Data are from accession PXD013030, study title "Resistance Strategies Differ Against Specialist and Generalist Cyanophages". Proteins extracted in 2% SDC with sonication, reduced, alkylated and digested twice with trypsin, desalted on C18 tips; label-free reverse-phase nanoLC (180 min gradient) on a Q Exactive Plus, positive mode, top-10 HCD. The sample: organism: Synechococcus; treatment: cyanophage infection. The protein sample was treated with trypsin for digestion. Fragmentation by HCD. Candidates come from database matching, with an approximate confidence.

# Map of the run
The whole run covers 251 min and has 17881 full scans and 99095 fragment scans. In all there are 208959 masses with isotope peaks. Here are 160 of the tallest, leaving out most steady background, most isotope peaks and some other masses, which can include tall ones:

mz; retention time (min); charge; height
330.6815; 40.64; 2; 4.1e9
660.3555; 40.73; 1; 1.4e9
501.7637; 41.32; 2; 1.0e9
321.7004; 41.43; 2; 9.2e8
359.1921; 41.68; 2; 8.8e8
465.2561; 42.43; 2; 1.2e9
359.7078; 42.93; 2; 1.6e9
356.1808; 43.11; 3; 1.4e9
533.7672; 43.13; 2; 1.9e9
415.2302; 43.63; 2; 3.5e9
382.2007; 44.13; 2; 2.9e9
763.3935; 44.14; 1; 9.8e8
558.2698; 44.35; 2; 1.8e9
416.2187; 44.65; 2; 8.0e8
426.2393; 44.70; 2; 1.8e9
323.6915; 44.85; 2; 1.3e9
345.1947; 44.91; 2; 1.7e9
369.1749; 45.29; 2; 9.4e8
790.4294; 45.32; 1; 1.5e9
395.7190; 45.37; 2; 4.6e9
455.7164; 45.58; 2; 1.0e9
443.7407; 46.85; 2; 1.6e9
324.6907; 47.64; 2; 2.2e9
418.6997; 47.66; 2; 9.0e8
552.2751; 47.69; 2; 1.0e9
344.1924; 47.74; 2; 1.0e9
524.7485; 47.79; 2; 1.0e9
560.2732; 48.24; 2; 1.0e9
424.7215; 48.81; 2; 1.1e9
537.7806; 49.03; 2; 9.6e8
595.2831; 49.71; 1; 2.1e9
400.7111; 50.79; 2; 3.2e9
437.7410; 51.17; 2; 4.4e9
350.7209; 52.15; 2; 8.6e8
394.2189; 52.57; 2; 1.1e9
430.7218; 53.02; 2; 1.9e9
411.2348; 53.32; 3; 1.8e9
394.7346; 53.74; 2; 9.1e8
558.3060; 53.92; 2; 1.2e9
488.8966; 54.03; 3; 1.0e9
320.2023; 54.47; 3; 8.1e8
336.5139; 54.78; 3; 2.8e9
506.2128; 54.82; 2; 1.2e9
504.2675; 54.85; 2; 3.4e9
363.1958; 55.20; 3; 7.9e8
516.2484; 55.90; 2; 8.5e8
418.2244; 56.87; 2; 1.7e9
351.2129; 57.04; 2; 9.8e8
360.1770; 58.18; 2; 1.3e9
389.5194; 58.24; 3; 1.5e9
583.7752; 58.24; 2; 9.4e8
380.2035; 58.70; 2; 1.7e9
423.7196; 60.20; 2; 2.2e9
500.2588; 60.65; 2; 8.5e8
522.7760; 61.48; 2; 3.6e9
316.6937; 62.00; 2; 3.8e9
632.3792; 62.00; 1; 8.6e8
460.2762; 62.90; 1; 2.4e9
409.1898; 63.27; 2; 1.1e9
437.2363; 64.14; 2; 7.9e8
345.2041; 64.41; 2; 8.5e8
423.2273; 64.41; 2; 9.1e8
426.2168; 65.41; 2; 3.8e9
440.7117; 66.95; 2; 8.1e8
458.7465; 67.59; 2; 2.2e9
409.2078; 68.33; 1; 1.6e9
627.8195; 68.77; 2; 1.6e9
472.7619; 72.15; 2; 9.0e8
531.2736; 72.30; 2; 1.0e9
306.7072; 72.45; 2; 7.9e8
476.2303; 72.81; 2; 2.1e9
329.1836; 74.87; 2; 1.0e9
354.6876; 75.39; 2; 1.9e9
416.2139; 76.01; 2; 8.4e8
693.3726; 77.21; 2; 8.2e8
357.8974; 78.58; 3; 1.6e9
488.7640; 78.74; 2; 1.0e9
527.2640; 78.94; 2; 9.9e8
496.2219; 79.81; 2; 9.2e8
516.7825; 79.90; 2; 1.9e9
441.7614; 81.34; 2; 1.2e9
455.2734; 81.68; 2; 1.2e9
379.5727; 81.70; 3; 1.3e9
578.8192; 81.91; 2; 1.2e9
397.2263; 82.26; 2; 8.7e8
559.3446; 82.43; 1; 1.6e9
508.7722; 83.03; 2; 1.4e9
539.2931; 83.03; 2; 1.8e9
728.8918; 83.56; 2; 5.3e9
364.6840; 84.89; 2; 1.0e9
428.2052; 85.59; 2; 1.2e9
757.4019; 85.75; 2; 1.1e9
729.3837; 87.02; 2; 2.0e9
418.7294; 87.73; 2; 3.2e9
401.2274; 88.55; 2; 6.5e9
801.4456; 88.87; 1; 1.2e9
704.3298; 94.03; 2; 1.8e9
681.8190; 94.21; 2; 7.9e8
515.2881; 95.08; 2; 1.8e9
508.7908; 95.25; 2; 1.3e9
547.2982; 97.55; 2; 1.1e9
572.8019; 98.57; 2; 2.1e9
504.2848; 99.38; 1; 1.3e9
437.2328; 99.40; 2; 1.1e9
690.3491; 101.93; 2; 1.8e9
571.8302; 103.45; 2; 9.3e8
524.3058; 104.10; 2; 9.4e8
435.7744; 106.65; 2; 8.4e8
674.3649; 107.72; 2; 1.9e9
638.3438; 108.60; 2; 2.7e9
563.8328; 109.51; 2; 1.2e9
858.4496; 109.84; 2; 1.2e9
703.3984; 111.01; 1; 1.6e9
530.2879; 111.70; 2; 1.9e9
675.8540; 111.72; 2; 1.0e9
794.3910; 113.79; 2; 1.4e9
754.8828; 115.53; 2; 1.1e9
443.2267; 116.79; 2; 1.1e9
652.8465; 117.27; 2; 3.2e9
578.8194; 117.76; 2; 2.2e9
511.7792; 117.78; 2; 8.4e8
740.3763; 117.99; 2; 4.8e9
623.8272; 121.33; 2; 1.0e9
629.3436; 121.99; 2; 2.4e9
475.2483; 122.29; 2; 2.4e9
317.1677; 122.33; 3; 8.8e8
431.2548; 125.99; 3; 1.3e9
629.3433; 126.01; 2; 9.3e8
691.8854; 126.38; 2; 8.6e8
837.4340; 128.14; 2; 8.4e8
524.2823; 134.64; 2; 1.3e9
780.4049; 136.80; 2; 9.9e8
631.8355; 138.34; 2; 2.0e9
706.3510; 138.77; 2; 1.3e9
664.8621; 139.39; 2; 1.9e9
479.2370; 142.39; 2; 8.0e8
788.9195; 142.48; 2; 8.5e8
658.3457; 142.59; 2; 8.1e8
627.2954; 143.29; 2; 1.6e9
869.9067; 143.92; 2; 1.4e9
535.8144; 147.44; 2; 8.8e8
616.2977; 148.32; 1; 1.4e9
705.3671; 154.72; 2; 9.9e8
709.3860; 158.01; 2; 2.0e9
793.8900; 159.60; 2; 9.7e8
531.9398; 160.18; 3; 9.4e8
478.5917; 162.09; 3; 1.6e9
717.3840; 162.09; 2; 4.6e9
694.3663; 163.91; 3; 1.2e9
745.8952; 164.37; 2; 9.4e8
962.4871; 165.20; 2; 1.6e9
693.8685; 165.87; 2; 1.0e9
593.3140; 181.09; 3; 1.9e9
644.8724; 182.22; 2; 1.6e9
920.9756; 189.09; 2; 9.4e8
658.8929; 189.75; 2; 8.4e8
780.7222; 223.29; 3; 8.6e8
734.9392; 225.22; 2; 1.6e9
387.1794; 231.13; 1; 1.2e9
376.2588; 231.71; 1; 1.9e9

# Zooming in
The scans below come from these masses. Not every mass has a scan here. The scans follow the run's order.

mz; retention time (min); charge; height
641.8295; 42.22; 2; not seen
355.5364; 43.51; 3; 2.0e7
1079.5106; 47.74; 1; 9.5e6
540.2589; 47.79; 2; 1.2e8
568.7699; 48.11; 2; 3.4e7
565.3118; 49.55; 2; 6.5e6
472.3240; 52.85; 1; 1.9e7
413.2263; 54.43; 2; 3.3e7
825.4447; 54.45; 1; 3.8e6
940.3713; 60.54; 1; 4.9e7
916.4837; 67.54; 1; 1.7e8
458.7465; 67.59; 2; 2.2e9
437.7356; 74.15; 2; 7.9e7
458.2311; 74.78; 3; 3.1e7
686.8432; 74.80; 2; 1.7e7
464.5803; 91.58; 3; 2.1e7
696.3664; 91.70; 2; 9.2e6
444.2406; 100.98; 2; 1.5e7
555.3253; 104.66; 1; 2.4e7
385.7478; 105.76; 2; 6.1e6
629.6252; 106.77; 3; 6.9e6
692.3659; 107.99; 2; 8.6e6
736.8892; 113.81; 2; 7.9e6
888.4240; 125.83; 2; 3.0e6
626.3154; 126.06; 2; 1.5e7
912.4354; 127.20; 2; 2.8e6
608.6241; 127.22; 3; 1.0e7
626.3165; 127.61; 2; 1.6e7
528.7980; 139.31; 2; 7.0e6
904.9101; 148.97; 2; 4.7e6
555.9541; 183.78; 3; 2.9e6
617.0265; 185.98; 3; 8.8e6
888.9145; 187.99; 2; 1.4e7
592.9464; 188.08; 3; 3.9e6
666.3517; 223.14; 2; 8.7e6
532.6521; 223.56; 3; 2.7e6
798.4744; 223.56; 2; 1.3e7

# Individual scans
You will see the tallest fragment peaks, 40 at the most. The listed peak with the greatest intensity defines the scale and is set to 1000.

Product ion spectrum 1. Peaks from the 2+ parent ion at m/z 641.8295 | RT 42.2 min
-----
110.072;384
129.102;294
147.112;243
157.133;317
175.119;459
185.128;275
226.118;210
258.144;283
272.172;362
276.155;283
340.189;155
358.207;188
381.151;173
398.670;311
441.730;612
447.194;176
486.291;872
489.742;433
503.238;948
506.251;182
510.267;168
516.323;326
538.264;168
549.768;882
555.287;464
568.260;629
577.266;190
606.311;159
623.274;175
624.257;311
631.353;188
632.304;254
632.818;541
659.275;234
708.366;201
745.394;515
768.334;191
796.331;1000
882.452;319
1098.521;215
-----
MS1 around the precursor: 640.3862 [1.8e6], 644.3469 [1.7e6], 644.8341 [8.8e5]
First choice: ALSEHNDGK(+57.02)VR - leaning, 70%
Annotated peaks: H immonium (110.072), a2 (157.133), y1 (175.119), b2 (185.128), int. EHN (381.151), y7 2+ (441.730), y8 2+ (506.251), a5 (510.267), y4 (516.323), b5 (538.264), y9 2+ (549.768), y10 2+ (606.311), y5 (631.353), precursor-H2O 2+ (632.818), y6 (745.394), y7 (882.452), y9 (1098.521)

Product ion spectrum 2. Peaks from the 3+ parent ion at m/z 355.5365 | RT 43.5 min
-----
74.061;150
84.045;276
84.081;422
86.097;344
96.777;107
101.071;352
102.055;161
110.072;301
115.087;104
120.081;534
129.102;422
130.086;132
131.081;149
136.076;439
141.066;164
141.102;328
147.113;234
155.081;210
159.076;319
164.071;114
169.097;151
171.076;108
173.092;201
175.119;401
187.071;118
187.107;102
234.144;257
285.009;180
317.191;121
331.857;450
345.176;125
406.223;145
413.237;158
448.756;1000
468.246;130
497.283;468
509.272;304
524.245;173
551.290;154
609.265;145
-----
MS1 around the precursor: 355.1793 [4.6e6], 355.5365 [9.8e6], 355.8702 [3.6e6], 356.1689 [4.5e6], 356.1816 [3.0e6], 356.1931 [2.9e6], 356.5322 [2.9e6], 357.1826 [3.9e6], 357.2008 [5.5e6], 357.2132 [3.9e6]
First choice: APAQTARPPR - fairly confident, 90%
Annotated peaks: T immonium (74.061), Q-NH3 immonium (84.045), Q immonium (101.071), a2 (141.102), b2 (169.097), y1 (175.119), y9 3+ (331.857), y7 2+ (413.237), y8 2+ (448.756), y9 2+ (497.283)

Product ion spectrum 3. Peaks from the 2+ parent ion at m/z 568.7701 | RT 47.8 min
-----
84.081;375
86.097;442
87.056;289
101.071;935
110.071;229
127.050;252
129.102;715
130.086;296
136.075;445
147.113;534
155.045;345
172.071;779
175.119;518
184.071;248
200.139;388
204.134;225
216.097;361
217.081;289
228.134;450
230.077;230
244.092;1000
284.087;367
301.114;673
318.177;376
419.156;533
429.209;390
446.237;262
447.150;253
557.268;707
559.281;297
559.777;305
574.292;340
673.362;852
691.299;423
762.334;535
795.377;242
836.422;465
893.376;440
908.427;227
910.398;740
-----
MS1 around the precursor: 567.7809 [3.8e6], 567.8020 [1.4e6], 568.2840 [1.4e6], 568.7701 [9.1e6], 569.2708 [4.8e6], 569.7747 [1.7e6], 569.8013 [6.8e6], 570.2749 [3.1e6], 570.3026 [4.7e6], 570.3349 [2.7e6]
First choice: not identified

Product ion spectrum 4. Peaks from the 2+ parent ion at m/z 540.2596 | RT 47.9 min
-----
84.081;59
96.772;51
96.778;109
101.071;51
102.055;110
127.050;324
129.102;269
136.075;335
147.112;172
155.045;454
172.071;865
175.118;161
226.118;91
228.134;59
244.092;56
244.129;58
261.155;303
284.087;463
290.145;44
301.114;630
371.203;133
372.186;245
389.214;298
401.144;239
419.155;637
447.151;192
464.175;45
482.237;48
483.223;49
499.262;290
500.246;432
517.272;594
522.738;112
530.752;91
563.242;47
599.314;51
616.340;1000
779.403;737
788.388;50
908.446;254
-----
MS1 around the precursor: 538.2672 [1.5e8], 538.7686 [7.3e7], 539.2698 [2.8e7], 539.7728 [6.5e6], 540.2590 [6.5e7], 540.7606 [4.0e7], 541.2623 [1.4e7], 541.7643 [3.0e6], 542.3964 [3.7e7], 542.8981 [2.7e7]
First choice: GNEYVQQNK - confident, 99%
Annotated peaks: K-NH3 immonium (84.081), Q immonium (101.071), E immonium (102.055), y1-H2O (129.102), Y immonium (136.075), y1 (147.112), b2-NH3 (155.045), b2 (172.071), int. VQ (228.134), int. NE (244.092), y2-NH3 (244.129), y2 (261.155), b3-NH3 (284.087), b3 (301.114), y3-H2O (371.203), y3-NH3 (372.186), y3 (389.214), b4-NH3 (447.151), b4 (464.175), y4-H2O (499.262), y4-NH3 (500.246), y4 (517.272), b5 (563.242), y5-NH3 (599.314), y5 (616.340), y6 (779.403), y7 (908.446)

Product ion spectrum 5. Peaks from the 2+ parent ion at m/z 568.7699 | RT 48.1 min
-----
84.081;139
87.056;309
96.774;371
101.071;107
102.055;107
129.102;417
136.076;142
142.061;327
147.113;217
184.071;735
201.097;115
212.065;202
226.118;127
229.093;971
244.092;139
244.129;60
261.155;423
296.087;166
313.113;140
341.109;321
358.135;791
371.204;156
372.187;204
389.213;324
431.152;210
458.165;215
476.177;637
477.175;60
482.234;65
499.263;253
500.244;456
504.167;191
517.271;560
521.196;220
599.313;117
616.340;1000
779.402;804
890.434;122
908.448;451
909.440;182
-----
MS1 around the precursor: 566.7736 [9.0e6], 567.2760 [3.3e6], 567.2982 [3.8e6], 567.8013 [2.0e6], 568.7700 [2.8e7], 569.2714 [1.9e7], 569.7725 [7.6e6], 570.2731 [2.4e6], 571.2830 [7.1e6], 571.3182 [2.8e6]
Against scan 4, the neutral mass is about 57.02 Da heavier. The peaks in common include scan 4's y1, y2, y3, y4, y5, y6 and y7. Moved by the same mass: that scan's b2 to 229.093, b3 to 358.135, b4 to 521.196.
First choice: (+57.02)-GNEYVQQNK - leaning, 70%
Annotated peaks: K-NH3 immonium (84.081), a1 (87.056), Q immonium (101.071), E immonium (102.055), y1-H2O (129.102), Y immonium (136.076), y1 (147.113), a2 (201.097), b2-NH3 (212.065), b2 (229.093), int. NE (244.092), y2-NH3 (244.129), y2 (261.155), b3-NH3 (341.109), b3 (358.135), y3-H2O (371.204), y3-NH3 (372.187), y3 (389.213), y4-H2O (499.263), y4-NH3 (500.244), b4-NH3 (504.167), y4 (517.271), b4 (521.196), y5-NH3 (599.313), y5 (616.340), y6 (779.402), y7-H2O (890.434), y7 (908.448)

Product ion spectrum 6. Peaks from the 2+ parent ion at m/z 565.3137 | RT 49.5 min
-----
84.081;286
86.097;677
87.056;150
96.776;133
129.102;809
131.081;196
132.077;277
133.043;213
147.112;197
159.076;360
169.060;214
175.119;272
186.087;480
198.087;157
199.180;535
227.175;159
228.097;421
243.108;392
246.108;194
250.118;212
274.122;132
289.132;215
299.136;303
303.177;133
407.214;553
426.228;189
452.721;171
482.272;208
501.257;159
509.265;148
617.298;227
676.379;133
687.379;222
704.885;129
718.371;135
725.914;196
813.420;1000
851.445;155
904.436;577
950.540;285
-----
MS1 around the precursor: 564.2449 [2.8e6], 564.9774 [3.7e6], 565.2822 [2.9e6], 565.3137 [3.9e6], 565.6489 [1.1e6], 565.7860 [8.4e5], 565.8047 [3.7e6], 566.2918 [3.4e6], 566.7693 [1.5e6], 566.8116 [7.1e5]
First choice: not identified

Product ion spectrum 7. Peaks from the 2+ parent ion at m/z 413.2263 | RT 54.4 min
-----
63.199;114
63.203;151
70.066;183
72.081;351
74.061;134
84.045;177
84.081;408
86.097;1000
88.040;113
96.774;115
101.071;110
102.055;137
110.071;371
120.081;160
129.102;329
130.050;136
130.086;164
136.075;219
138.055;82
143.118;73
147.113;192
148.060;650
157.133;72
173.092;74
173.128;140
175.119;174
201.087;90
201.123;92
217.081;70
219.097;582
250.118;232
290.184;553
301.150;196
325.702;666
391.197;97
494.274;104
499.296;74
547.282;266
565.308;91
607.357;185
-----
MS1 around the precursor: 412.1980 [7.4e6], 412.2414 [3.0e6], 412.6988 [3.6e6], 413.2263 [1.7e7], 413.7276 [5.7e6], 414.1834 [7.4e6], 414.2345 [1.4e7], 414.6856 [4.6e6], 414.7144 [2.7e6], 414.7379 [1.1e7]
First choice: HKDLIAE - fairly confident, 90%
Annotated peaks: E-H2O immonium (84.045), K-NH3 immonium (84.081), L/I immonium (86.097), D immonium (88.040), E immonium (102.055), H immonium (110.071), y1-H2O (130.050), y1 (148.060), y2-H2O (201.087), y2 (219.097), b4 (494.274), b5 (607.357)

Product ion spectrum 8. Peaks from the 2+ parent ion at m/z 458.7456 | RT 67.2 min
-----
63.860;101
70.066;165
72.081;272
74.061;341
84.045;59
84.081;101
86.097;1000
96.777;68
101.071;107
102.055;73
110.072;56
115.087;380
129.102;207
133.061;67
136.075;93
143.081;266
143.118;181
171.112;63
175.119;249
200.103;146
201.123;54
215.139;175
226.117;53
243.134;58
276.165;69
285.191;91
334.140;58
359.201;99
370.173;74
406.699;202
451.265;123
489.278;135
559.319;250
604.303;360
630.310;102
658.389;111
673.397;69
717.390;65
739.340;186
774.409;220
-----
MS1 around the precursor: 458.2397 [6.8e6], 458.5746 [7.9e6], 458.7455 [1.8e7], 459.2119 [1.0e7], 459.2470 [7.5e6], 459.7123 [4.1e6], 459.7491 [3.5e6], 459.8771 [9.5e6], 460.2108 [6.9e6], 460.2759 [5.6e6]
First choice: AAGLDNVTR - confident, 99%
Annotated peaks: V immonium (72.081), T immonium (74.061), L/I immonium (86.097), a2 (115.087), b2 (143.081), int. GL-CO (143.118), int. GL (171.112), y1 (175.119), b3 (200.103), int. VT (201.123), y2 (276.165), y6 2+ (359.201), y4 (489.278), y5 (604.303), y6 (717.390), y7 (774.409)

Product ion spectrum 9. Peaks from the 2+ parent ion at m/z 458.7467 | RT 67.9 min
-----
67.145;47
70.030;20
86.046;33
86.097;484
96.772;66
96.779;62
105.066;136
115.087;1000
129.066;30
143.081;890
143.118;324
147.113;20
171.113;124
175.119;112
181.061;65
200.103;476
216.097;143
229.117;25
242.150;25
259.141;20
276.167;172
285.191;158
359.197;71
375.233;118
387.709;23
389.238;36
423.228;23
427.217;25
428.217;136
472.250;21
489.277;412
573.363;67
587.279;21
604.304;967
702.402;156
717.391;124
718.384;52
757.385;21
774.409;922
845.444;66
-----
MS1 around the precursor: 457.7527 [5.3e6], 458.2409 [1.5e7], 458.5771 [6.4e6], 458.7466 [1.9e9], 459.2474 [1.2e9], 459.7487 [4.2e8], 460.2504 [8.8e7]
The same precursor as scan 8. Recurring here: that scan's b3, y1, y2, y4, y5, y6, y6 2+ and y7.
First choice: AAGLDNVTR - confident, 99%
Annotated peaks: L/I immonium (86.097), a2 (115.087), int. AG (129.066), b2 (143.081), int. GL-CO (143.118), int. GL (171.113), y1 (175.119), b3 (200.103), int. LD (229.117), int. AGL (242.150), y2-NH3 (259.141), y2 (276.167), y6 2+ (359.197), y3 (375.233), y7 2+ (387.709), y8 2+ (423.228), b5 (428.217), y4-NH3 (472.250), y4 (489.277), y5-NH3 (587.279), y5 (604.304), y6 (717.391), y7-NH3 (757.385), y7 (774.409), y8 (845.444)

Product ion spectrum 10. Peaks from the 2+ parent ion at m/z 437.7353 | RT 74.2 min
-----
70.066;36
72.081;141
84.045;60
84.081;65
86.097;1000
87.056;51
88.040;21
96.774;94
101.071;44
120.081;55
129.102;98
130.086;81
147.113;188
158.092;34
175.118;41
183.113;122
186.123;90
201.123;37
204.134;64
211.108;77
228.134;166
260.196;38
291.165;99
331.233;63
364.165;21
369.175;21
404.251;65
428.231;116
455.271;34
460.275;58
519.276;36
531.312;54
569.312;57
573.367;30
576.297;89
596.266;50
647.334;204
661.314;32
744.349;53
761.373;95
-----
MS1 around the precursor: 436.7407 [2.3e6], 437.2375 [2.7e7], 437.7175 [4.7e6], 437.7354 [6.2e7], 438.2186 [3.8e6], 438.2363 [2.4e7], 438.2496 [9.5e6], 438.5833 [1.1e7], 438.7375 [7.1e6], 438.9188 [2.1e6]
First choice: LNAGDLSGK - confident, 99%
Annotated peaks: K-NH3 immonium (84.081), L/I immonium (86.097), N immonium (87.056), D immonium (88.040), y1-H2O (129.102), y1-NH3 (130.086), y1 (147.113), int. LS-H2O (183.113), y2-H2O (186.123), int. LS (201.123), y2 (204.134), b2-NH3 (211.108), b2 (228.134), y3 (291.165), y4 (404.251), y5 (519.276), y6 (576.297), y7 (647.334), y8-NH3 (744.349), y8 (761.373)

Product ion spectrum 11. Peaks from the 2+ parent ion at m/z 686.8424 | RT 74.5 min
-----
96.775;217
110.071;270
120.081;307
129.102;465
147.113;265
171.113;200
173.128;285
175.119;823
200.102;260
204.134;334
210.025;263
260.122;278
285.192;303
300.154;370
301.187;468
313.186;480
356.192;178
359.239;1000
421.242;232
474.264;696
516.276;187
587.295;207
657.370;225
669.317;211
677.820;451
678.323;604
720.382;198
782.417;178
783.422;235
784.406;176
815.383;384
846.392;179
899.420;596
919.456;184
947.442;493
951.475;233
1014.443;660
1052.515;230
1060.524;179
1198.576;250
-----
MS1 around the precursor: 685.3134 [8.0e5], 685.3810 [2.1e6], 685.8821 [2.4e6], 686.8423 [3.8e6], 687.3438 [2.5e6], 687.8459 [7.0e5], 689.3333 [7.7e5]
First choice: SLSNRPEDDIAR - fairly confident, 90%
Annotated peaks: a2 (173.128), y1 (175.119), int. DIA (300.154), y3 (359.239), y4 (474.264), precursor-NH3 2+ (678.323), b7 (784.406), y7 (815.383), b8 (899.420), b9 (1014.443), b11 (1198.576)

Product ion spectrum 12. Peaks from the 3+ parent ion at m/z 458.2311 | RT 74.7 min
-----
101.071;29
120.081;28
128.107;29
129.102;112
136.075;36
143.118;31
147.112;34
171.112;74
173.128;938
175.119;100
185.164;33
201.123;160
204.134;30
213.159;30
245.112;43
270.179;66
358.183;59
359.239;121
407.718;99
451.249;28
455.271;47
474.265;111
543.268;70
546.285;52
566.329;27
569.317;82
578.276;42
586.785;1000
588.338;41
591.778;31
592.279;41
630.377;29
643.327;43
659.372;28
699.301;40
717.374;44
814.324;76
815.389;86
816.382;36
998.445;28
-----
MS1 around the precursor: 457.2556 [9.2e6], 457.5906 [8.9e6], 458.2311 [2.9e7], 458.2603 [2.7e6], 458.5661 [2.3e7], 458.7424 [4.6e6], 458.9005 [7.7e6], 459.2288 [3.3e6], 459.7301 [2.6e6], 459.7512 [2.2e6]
Same neutral mass as scan 11, in a different charge state and at about the same time. Shared peaks include that scan's y1, y3, y4 and y7.
First choice: SLSNRPEDDIAR - confident, 99%
Annotated peaks: a2 (173.128), y1 (175.119), b2 (201.123), int. SNR (358.183), y3 (359.239), y4 (474.265), y9 2+ (543.268), y10-NH3 2+ (578.276), y10 2+ (586.785), y11 2+ (643.327), y7 (815.389)

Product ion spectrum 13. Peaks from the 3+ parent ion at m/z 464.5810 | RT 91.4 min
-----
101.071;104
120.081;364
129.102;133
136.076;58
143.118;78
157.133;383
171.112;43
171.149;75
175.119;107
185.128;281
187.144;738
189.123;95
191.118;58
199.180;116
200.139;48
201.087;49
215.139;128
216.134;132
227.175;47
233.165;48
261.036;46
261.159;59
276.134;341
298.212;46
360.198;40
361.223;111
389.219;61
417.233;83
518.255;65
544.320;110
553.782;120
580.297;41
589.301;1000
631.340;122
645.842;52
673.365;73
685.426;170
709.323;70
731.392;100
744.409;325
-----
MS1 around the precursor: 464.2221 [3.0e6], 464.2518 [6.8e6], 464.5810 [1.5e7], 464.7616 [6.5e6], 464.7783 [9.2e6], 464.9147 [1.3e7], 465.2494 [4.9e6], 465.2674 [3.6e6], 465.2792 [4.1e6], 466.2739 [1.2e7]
First choice: TIASADREIYPR - fairly confident, 90%
Annotated peaks: Y immonium (136.076), y1 (175.119), a2 (187.144), b2 (215.139), y6 2+ (417.233), y9 2+ (553.782), y10-H2O 2+ (580.297), y10 2+ (589.301), y11 2+ (645.842)

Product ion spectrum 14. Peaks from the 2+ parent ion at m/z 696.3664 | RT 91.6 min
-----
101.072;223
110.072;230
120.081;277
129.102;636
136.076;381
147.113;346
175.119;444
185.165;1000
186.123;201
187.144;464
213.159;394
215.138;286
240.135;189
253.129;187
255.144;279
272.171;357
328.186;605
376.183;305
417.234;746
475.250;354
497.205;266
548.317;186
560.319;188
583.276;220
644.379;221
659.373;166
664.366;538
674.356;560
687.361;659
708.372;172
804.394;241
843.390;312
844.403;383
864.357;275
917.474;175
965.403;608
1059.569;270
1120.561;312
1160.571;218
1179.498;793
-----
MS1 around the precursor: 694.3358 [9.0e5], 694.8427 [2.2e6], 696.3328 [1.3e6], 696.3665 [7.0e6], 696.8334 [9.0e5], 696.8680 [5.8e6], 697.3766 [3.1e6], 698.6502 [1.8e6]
Same neutral mass as scan 13, in a different charge state and at about the same time. The peaks in common include scan 13's b2, y1 and y6 2+.
First choice: TIASADREIYPR - fairly confident, 90%
Annotated peaks: Y immonium (136.076), y1 (175.119), a2 (187.144), b2 (215.138), y2-NH3 (255.144), y2 (272.171), y6 2+ (417.234), y4 (548.317), precursor-H2O 2+ (687.361), b10 (1120.561), y10-NH3 (1160.571)

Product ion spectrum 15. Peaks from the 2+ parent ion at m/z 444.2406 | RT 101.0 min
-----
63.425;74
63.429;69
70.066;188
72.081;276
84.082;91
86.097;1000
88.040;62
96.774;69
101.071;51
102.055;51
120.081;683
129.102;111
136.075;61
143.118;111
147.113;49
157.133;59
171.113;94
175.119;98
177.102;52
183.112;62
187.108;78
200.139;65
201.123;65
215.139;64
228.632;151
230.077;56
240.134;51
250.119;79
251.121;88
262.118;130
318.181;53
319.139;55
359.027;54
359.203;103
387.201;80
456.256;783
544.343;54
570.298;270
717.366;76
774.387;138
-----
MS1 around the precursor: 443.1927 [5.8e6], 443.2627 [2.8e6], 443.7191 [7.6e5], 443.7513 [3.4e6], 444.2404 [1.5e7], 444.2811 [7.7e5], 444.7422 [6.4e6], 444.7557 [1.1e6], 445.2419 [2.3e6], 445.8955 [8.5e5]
First choice: LGFNPPSR - confident, 99%
Annotated peaks: P immonium (70.066), L/I immonium (86.097), F immonium (120.081), a2 (143.118), b2 (171.113), y1 (175.119), y4 2+ (228.632), int. FN (262.118), b3 (318.181), int. GFN (319.139), y3 (359.203), y4 (456.256), y5 (570.298), y6 (717.366), y7 (774.387)

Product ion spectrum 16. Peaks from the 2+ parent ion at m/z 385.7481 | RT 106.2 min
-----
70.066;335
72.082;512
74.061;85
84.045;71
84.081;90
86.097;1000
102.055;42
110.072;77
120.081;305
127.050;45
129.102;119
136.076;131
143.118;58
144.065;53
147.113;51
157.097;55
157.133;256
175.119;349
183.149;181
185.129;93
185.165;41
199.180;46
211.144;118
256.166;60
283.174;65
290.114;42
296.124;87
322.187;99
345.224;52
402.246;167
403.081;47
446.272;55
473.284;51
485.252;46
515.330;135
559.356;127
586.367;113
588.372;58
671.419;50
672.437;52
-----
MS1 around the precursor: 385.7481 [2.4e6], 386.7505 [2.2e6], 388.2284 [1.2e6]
First choice: VGVIGLGR - confident, 99%
Annotated peaks: V immonium (72.082), L/I immonium (86.097), a2 (129.102), b2 (157.097), y1 (175.119), b3 (256.166), y3 (345.224), y4 (402.246), y5 (515.330), y7 (671.419)

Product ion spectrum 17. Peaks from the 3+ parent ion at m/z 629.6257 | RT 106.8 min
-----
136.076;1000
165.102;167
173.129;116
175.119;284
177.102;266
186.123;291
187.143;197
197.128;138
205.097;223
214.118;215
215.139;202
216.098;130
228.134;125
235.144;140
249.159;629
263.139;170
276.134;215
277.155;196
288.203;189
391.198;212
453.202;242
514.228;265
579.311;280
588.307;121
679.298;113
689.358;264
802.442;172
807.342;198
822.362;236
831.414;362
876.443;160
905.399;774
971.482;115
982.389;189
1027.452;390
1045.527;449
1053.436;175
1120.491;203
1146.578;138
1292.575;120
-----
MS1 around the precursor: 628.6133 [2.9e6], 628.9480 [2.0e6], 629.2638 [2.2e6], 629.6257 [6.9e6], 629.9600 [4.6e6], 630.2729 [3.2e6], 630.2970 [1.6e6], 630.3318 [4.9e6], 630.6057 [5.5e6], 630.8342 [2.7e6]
First choice: not identified

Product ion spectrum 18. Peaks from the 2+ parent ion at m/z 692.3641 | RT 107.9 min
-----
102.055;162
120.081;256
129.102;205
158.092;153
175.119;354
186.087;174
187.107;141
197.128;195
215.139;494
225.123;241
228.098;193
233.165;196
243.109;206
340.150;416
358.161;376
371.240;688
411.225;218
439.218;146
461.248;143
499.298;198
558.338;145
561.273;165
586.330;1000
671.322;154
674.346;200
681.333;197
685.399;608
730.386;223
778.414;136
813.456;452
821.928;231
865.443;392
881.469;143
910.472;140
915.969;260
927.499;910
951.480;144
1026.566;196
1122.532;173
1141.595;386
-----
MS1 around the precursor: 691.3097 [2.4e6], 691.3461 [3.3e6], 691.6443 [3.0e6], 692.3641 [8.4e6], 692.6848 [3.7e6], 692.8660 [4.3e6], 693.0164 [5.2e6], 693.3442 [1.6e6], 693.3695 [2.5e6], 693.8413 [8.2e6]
First choice: ELAADAK(+57.02)IDPQR - doubtful, 25% / ELAADAKID(+57.02)PQR - doubtful, 5%
The doubt is over which residue is modified.
Annotated peaks (best match): a1 (102.055), y1-NH3 (158.092), y1 (175.119), a2 (215.139), b2-H2O (225.123), y6 (813.456), y10 (1141.595)

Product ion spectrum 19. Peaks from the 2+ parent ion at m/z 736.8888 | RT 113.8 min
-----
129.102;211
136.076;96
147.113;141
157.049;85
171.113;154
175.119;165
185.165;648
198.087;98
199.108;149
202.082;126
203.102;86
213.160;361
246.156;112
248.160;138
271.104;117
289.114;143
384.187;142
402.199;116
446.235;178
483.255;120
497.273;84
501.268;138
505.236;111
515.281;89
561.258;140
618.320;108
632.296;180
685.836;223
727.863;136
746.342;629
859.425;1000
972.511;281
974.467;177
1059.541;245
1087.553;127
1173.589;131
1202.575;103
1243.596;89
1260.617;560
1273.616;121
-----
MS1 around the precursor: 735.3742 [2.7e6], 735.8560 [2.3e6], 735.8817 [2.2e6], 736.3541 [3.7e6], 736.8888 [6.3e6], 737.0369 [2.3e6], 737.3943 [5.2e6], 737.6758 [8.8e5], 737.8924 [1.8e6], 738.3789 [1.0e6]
First choice: IVSNSIINADAEAR - confident, 99%
Annotated peaks: y1 (175.119), a2 (185.165), int. SN (202.082), b2 (213.160), y2 (246.156), int. SNS-H2O (271.104), int. SNS (289.114), int. SNSI (402.199), y4 (446.235), b5-H2O (483.255), b5 (501.268), y5 (561.258), y6 (632.296), y7 (746.342), y8 (859.425), y9 (972.511), y10 (1059.541), y11 (1173.589), y12-NH3 (1243.596), y12 (1260.617)

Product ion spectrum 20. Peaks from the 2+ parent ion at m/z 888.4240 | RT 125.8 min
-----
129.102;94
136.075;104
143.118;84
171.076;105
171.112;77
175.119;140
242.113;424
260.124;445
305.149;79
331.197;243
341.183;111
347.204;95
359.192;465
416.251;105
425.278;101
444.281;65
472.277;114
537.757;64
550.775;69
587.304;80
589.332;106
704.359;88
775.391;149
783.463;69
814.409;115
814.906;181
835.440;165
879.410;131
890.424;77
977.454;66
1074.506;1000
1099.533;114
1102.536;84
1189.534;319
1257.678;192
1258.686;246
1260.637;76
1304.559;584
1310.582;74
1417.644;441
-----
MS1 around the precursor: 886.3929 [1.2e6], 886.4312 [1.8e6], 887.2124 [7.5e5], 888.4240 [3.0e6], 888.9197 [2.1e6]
First choice: STAVLDDPSDADLEATR - fairly confident, 90%
Annotated peaks: int. AV-CO (143.118), b2-H2O (171.076), int. AV (171.112), y1 (175.119), b3-H2O (242.113), b3 (260.124), a4 (331.197), b4-H2O (341.183), y3 (347.204), b4 (359.192), a5 (444.281), b5 (472.277), y10 2+ (537.757), b6 (587.304), y5 (589.332), y6 (704.359), y7 (775.391), precursor-H2O 2+ (879.410), y8 (890.424), y9 (977.454), y10 (1074.506), y11 (1189.534), y12 (1304.559), y13 (1417.644)

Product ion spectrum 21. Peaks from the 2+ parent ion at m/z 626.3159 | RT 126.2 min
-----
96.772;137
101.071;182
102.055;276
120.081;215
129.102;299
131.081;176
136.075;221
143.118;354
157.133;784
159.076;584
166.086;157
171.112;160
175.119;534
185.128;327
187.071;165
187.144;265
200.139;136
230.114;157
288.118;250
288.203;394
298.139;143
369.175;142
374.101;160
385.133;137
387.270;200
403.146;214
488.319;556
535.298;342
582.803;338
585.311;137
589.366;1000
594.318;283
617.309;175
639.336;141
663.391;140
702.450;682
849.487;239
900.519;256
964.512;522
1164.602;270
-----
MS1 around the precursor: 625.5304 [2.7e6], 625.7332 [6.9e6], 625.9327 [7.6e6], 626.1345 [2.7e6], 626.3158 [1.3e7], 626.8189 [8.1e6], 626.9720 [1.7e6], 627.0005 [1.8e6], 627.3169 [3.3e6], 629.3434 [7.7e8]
First choice: TGEDM(+15.99)LTTVLR - confident, 99%
Annotated peaks: E immonium (102.055), a2 (131.081), b2 (159.076), y1 (175.119), int. GE (187.071), b3 (288.118), y2 (288.203), b4-H2O (385.133), y3 (387.270), b4 (403.146), y4 (488.319), y5 (589.366), precursor-CH4SO 2+ (594.318), precursor-H2O 2+ (617.309), y6 (702.450), y7 (849.487), y8-CH4SO (900.519), y8 (964.512)

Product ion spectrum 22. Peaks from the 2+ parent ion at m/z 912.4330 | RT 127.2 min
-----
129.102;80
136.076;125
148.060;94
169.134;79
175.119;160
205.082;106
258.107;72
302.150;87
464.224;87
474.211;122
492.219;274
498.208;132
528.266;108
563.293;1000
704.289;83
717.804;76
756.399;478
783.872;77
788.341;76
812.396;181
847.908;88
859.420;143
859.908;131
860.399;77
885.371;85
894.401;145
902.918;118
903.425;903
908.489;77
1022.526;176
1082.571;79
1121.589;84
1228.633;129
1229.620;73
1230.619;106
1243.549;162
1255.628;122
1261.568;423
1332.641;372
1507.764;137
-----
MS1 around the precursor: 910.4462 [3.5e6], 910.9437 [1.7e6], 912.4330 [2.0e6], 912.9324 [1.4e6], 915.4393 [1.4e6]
First choice: EAGPHPDILSEDPAGYR - confident, 99%
Annotated peaks: Y immonium (136.076), y1 (175.119), b3 (258.107), a5 (464.224), b5-H2O (474.211), b5 (492.219), y5 (563.293), b7 (704.289), y14 2+ (783.872), y15 2+ (812.396), y16 2+ (847.908), y8 (894.401), precursor-H2O 2+ (903.425), b12-H2O (1243.549), b12 (1261.568), y12 (1332.641)

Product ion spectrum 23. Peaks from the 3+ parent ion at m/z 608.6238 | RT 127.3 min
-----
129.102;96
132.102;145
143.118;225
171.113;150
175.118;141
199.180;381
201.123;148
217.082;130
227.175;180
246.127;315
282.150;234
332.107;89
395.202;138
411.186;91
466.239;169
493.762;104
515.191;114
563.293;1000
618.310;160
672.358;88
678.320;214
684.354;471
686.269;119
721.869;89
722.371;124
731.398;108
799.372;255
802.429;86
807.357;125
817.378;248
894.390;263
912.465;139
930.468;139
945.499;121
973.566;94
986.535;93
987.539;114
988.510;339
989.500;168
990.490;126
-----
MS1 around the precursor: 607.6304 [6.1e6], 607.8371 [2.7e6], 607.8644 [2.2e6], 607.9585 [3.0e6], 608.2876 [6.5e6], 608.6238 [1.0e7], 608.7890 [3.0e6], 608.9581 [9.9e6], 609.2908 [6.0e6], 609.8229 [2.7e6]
The same neutral mass as scan 22, in a different charge state and at about the same time. The peaks in common include that scan's y1, y5 and y8.
First choice: EAGPHPDILSEDPAGYR - confident, 99%
Annotated peaks: y1 (175.118), int. IL-CO (199.180), int. LS (201.123), int. SE (217.082), int. IL (227.175), y5 2+ (282.150), int. SED (332.107), y3 (395.202), y4 (466.239), y5 (563.293), y6 (678.320), b8-H2O (799.372), y7 (807.357), b8 (817.378), y8 (894.390), b9-H2O (912.465), b9 (930.468)

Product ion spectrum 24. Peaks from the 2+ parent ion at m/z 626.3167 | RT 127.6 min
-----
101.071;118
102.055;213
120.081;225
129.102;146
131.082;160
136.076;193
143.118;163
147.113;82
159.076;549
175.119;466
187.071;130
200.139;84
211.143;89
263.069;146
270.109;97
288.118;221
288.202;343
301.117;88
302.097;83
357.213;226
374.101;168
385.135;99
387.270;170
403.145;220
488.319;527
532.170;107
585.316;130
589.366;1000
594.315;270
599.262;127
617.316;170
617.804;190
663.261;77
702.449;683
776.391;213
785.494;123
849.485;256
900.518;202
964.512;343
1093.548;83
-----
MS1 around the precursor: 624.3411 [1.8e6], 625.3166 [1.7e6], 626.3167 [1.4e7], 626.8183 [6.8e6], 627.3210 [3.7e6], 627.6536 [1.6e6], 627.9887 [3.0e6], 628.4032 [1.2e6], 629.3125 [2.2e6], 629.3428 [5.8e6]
The same precursor as scan 21. Recurring here: that scan's y1, y2, y3, y4, y5, y6, y7 and y8.
First choice: TGEDM(+15.99)LTTVLR - confident, 99%
Annotated peaks: E immonium (102.055), a2 (131.082), b2 (159.076), y1 (175.119), int. GE (187.071), int. DM(+15.99) (263.069), b3-H2O (270.109), b3 (288.118), y2 (288.202), int. GED (302.097), b4-H2O (385.135), y3 (387.270), b4 (403.145), y4 (488.319), b5-H2O (532.170), y5 (589.366), precursor-CH4SO 2+ (594.315), b6-CH4SO (599.262), precursor-H2O 2+ (617.316), precursor-NH3 2+ (617.804), b6 (663.261), y6 (702.449), y7 (849.485), y8-CH4SO (900.518), y8 (964.512), y9 (1093.548)

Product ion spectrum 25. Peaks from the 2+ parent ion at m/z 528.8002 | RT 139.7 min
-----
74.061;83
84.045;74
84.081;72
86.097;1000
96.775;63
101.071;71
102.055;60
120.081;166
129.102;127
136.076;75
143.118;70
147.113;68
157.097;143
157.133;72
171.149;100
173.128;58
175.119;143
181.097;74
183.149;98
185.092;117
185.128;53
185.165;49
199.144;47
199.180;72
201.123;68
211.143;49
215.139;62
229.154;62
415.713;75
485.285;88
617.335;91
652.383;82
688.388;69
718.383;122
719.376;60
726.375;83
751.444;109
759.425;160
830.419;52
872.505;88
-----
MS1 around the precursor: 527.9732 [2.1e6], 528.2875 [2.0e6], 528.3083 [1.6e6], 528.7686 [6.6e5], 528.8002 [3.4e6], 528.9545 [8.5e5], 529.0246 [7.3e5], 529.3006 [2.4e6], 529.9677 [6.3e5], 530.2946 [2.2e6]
First choice: SPLAELAIDK - confident, 99%
Annotated peaks: E-H2O immonium (84.045), K-NH3 immonium (84.081), L/I immonium (86.097), E immonium (102.055), y1-H2O (129.102), y1 (147.113), a2 (157.097), int. LA-CO (157.133), int. PL-CO (183.149), b2 (185.092), int. LA (185.128), int. PL (211.143), y9 2+ (485.285), y6 (688.388), y7 (759.425), y8 (872.505)

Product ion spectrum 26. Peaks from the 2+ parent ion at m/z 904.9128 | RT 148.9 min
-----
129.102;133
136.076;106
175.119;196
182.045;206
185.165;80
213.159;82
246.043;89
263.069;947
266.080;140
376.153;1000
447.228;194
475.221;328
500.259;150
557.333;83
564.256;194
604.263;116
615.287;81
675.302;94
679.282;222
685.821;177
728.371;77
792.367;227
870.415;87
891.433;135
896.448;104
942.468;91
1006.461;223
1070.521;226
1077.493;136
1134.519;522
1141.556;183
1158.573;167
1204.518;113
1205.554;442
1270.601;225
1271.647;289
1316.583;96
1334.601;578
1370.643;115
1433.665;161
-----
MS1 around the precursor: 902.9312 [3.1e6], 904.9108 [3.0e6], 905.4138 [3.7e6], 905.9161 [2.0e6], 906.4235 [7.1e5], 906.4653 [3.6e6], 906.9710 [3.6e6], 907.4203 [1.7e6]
First choice: DM(+15.99)LVEAGADVLDNQM(+15.99)R - confident, 99%
Annotated peaks: y1 (175.119), int. LV-CO (185.165), int. LV (213.159), b2 (263.069), b3 (376.153), a4 (447.228), b4 (475.221), y4-CH4SO (500.259), y4 (564.256), b5 (604.263), y5-CH4SO (615.287), b6 (675.302), y5 (679.282), y6-CH4SO (728.371), y6 (792.367), y7 (891.433), y8-CH4SO (942.468), y8 (1006.461), y10-CH4SO (1070.521), y9 (1077.493), y10 (1134.519), y11-CH4SO (1141.556), y11 (1205.554), y12-CH4SO (1270.601), y12-H2O (1316.583), y12 (1334.601), y13 (1433.665)

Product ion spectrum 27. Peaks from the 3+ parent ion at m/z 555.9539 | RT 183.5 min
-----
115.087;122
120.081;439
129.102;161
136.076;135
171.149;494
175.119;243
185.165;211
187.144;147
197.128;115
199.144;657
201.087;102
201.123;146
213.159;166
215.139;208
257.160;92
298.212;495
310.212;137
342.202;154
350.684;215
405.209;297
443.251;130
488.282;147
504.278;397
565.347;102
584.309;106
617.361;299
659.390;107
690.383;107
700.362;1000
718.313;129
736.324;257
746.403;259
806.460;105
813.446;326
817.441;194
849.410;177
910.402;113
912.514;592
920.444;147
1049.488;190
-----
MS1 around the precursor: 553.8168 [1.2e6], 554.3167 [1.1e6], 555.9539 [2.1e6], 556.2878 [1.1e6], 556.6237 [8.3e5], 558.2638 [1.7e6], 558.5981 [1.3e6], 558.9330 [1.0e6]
First choice: TRDFESLAQ(+0.98)LVTER - confident, 99%
Annotated peaks: F immonium (120.081), y1 (175.119), int. Q(+0.98)LV (342.202), y3 (405.209), int. Q(+0.98)LVT (443.251), y4 (504.278), y5 (617.361), b6-H2O (718.313), b6 (736.324), y6 (746.403), y7 (817.441), b7 (849.410), y8-H2O (912.514), b8 (920.444), b9 (1049.488)

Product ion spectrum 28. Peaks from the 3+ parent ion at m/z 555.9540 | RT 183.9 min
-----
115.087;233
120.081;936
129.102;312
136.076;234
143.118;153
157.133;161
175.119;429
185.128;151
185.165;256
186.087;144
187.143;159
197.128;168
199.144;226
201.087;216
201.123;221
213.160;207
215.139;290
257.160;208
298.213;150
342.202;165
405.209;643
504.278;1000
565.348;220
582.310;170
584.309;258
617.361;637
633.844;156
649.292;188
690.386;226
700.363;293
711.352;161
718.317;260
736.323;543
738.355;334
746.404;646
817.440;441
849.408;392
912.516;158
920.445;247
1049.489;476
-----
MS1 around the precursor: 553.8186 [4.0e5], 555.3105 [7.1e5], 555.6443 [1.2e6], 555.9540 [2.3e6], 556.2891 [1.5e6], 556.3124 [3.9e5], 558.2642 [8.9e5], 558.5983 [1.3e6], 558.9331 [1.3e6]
Same precursor as scan 27 and at about the same time. The peaks in common include scan 27's b8, b9, y1, y3, y4, y5, y6 and y7.
First choice: TRDFESLAQ(+0.98)LVTER - confident, 99%
Annotated peaks: F immonium (120.081), int. LA-CO (157.133), y1 (175.119), int. LA (185.128), int. LV-CO (185.165), int. AQ(+0.98) (201.087), int. SL (201.123), int. LV (213.160), int. Q(+0.98)LV (342.202), y3 (405.209), y4 (504.278), y5 (617.361), b5 (649.292), b6-H2O (718.317), b6 (736.323), y6 (746.404), y7 (817.440), b7 (849.408), y8-H2O (912.516), b8 (920.445), b9 (1049.489)

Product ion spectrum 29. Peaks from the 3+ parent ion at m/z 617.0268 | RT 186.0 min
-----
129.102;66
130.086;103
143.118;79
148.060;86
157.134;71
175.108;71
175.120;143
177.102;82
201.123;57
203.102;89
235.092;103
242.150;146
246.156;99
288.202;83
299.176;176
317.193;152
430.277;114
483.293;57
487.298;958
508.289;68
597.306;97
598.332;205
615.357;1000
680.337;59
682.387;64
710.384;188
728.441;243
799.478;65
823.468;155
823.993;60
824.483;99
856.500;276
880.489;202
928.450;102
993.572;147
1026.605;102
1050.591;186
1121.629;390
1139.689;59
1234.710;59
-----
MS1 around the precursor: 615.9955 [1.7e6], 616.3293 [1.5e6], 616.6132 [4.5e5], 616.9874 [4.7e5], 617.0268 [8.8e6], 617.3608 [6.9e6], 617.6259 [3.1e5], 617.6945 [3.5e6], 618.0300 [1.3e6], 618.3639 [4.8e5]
First choice: TTSLGHIIGIGAIQGLAAR - confident, 99%
Annotated peaks: a2 (175.108), y1 (175.120), int. SL (201.123), b2 (203.102), int. IQ (242.150), y2 (246.156), y3 (317.193), y4 (430.277), y5 (487.298), y6-NH3 (598.332), y6 (615.357), a7 (682.387), b7 (710.384), y7 (728.441), y8 (799.478), b8 (823.468), y17 2+ (823.993), y9 (856.500), b9 (880.489), b10 (993.572), y11 (1026.605), b11 (1050.591), b12 (1121.629), y12 (1139.689), b13 (1234.710)

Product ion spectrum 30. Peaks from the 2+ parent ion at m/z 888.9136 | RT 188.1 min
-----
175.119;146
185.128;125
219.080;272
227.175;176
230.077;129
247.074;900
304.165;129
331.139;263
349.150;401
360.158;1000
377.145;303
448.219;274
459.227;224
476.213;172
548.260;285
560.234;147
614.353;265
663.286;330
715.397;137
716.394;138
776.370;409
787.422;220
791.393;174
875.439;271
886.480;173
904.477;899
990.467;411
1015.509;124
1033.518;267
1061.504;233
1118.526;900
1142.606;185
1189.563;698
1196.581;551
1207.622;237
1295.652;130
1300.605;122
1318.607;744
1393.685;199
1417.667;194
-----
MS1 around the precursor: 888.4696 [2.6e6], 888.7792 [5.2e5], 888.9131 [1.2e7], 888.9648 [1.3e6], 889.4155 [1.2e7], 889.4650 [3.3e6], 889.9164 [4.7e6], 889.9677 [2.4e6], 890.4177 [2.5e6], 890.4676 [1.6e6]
First choice: DMLVEAGADVLDNQMR - confident, 99%
Annotated peaks: y1 (175.119), a2 (219.080), int. DN (230.077), b2 (247.074), b3 (360.158), b4 (459.227), y4 (548.260), y5 (663.286), y6 (776.370), y7 (875.439), y8 (990.467), y9 (1061.504), y10 (1118.526), y11 (1189.563), y12-H2O (1300.605), y12 (1318.607), y13 (1417.667)

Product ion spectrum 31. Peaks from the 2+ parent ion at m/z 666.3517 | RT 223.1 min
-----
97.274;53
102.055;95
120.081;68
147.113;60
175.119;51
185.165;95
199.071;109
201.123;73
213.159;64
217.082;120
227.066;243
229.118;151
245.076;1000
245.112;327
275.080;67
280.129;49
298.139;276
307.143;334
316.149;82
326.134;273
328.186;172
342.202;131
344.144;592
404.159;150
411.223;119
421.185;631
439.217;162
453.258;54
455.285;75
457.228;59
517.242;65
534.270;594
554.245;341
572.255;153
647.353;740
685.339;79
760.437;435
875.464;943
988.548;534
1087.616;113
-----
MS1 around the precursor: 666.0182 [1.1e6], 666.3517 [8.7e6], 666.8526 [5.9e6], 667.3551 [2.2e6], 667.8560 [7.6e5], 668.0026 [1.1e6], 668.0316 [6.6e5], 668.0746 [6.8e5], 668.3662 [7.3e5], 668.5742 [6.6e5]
First choice: EDVLDILLNC(+57.02)K - fairly confident, 90%
Annotated peaks: a1 (102.055), y1 (147.113), int. VL-CO (185.165), int. LD-CO (201.123), int. VL (213.159), a2 (217.082), b2-H2O (227.066), int. LD (229.118), b2 (245.076), int. NC(+57.02) (275.080), y2 (307.143), a3 (316.149), b3-H2O (326.134), int. DVL (328.186), int. LDI (342.202), b3 (344.144), y3-NH3 (404.159), y3 (421.185), b4-H2O (439.217), int. LDIL (455.285), b4 (457.228), y4-NH3 (517.242), y4 (534.270), b5-H2O (554.245), b5 (572.255), y5 (647.353), b6 (685.339), y6 (760.437), y7 (875.464), y8 (988.548), y9 (1087.616)

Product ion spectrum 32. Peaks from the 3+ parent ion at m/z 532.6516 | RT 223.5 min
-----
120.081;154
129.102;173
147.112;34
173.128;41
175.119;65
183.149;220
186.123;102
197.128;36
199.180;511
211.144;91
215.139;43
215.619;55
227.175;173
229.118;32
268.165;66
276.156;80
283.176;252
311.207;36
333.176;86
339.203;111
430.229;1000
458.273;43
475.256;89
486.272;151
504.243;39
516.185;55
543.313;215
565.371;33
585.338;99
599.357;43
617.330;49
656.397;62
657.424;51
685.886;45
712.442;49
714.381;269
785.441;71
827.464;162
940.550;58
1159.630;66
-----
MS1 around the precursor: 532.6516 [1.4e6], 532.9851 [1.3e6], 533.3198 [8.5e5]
First choice: IIPIGAFVEILPGKE - confident, 99%
Annotated peaks: F immonium (120.081), int. IP-CO (183.149), int. GK (186.123), a2 (199.180), int. IP (211.144), y4 2+ (215.619), b2 (227.175), int. VE (229.118), int. PIG (268.165), y2 (276.156), int. PGK (283.176), y3 (333.176), int. PIGA (339.203), y4 (430.229), int. PIGAF (486.272), y5 (543.313), b6 (565.371), int. PIGAFV (585.338), y6 (656.397), b7 (712.442), y7 (785.441), b9 (940.550), y11 (1159.630)

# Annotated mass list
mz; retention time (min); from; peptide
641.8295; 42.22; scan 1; ALSEHNDGK(+57.02)VR (uncertain)
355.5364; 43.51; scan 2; APAQTARPPR
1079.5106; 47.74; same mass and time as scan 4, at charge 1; GNEYVQQNK
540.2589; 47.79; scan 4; GNEYVQQNK
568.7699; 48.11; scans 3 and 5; (+57.02)-GNEYVQQNK (uncertain)
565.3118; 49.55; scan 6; no label
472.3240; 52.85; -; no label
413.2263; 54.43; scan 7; HKDLIAE
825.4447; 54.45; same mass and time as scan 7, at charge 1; HKDLIAE
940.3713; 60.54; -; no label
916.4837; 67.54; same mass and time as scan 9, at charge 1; AAGLDNVTR
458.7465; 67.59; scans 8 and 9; AAGLDNVTR
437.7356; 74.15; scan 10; LNAGDLSGK
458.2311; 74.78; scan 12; SLSNRPEDDIAR
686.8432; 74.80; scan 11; SLSNRPEDDIAR
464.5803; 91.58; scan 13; TIASADREIYPR
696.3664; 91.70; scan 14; TIASADREIYPR
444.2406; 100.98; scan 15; LGFNPPSR
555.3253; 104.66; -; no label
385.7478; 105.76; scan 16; VGVIGLGR
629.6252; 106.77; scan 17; no label
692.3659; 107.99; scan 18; ELAADAK(+57.02)IDPQR (only a guess)
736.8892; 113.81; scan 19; IVSNSIINADAEAR
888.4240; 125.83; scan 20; STAVLDDPSDADLEATR
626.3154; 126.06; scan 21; TGEDM(+15.99)LTTVLR
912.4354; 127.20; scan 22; EAGPHPDILSEDPAGYR
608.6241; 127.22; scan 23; EAGPHPDILSEDPAGYR
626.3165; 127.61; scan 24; TGEDM(+15.99)LTTVLR
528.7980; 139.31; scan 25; SPLAELAIDK
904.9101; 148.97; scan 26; DM(+15.99)LVEAGADVLDNQM(+15.99)R
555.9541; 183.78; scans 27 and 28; TRDFESLAQ(+0.98)LVTER
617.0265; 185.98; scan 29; TTSLGHIIGIGAIQGLAAR
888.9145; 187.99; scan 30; DMLVEAGADVLDNQMR
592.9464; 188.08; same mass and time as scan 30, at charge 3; DMLVEAGADVLDNQMR
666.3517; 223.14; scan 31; EDVLDILLNC(+57.02)K
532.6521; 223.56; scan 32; IIPIGAFVEILPGKE
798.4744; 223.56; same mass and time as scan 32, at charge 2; IIPIGAFVEILPGKE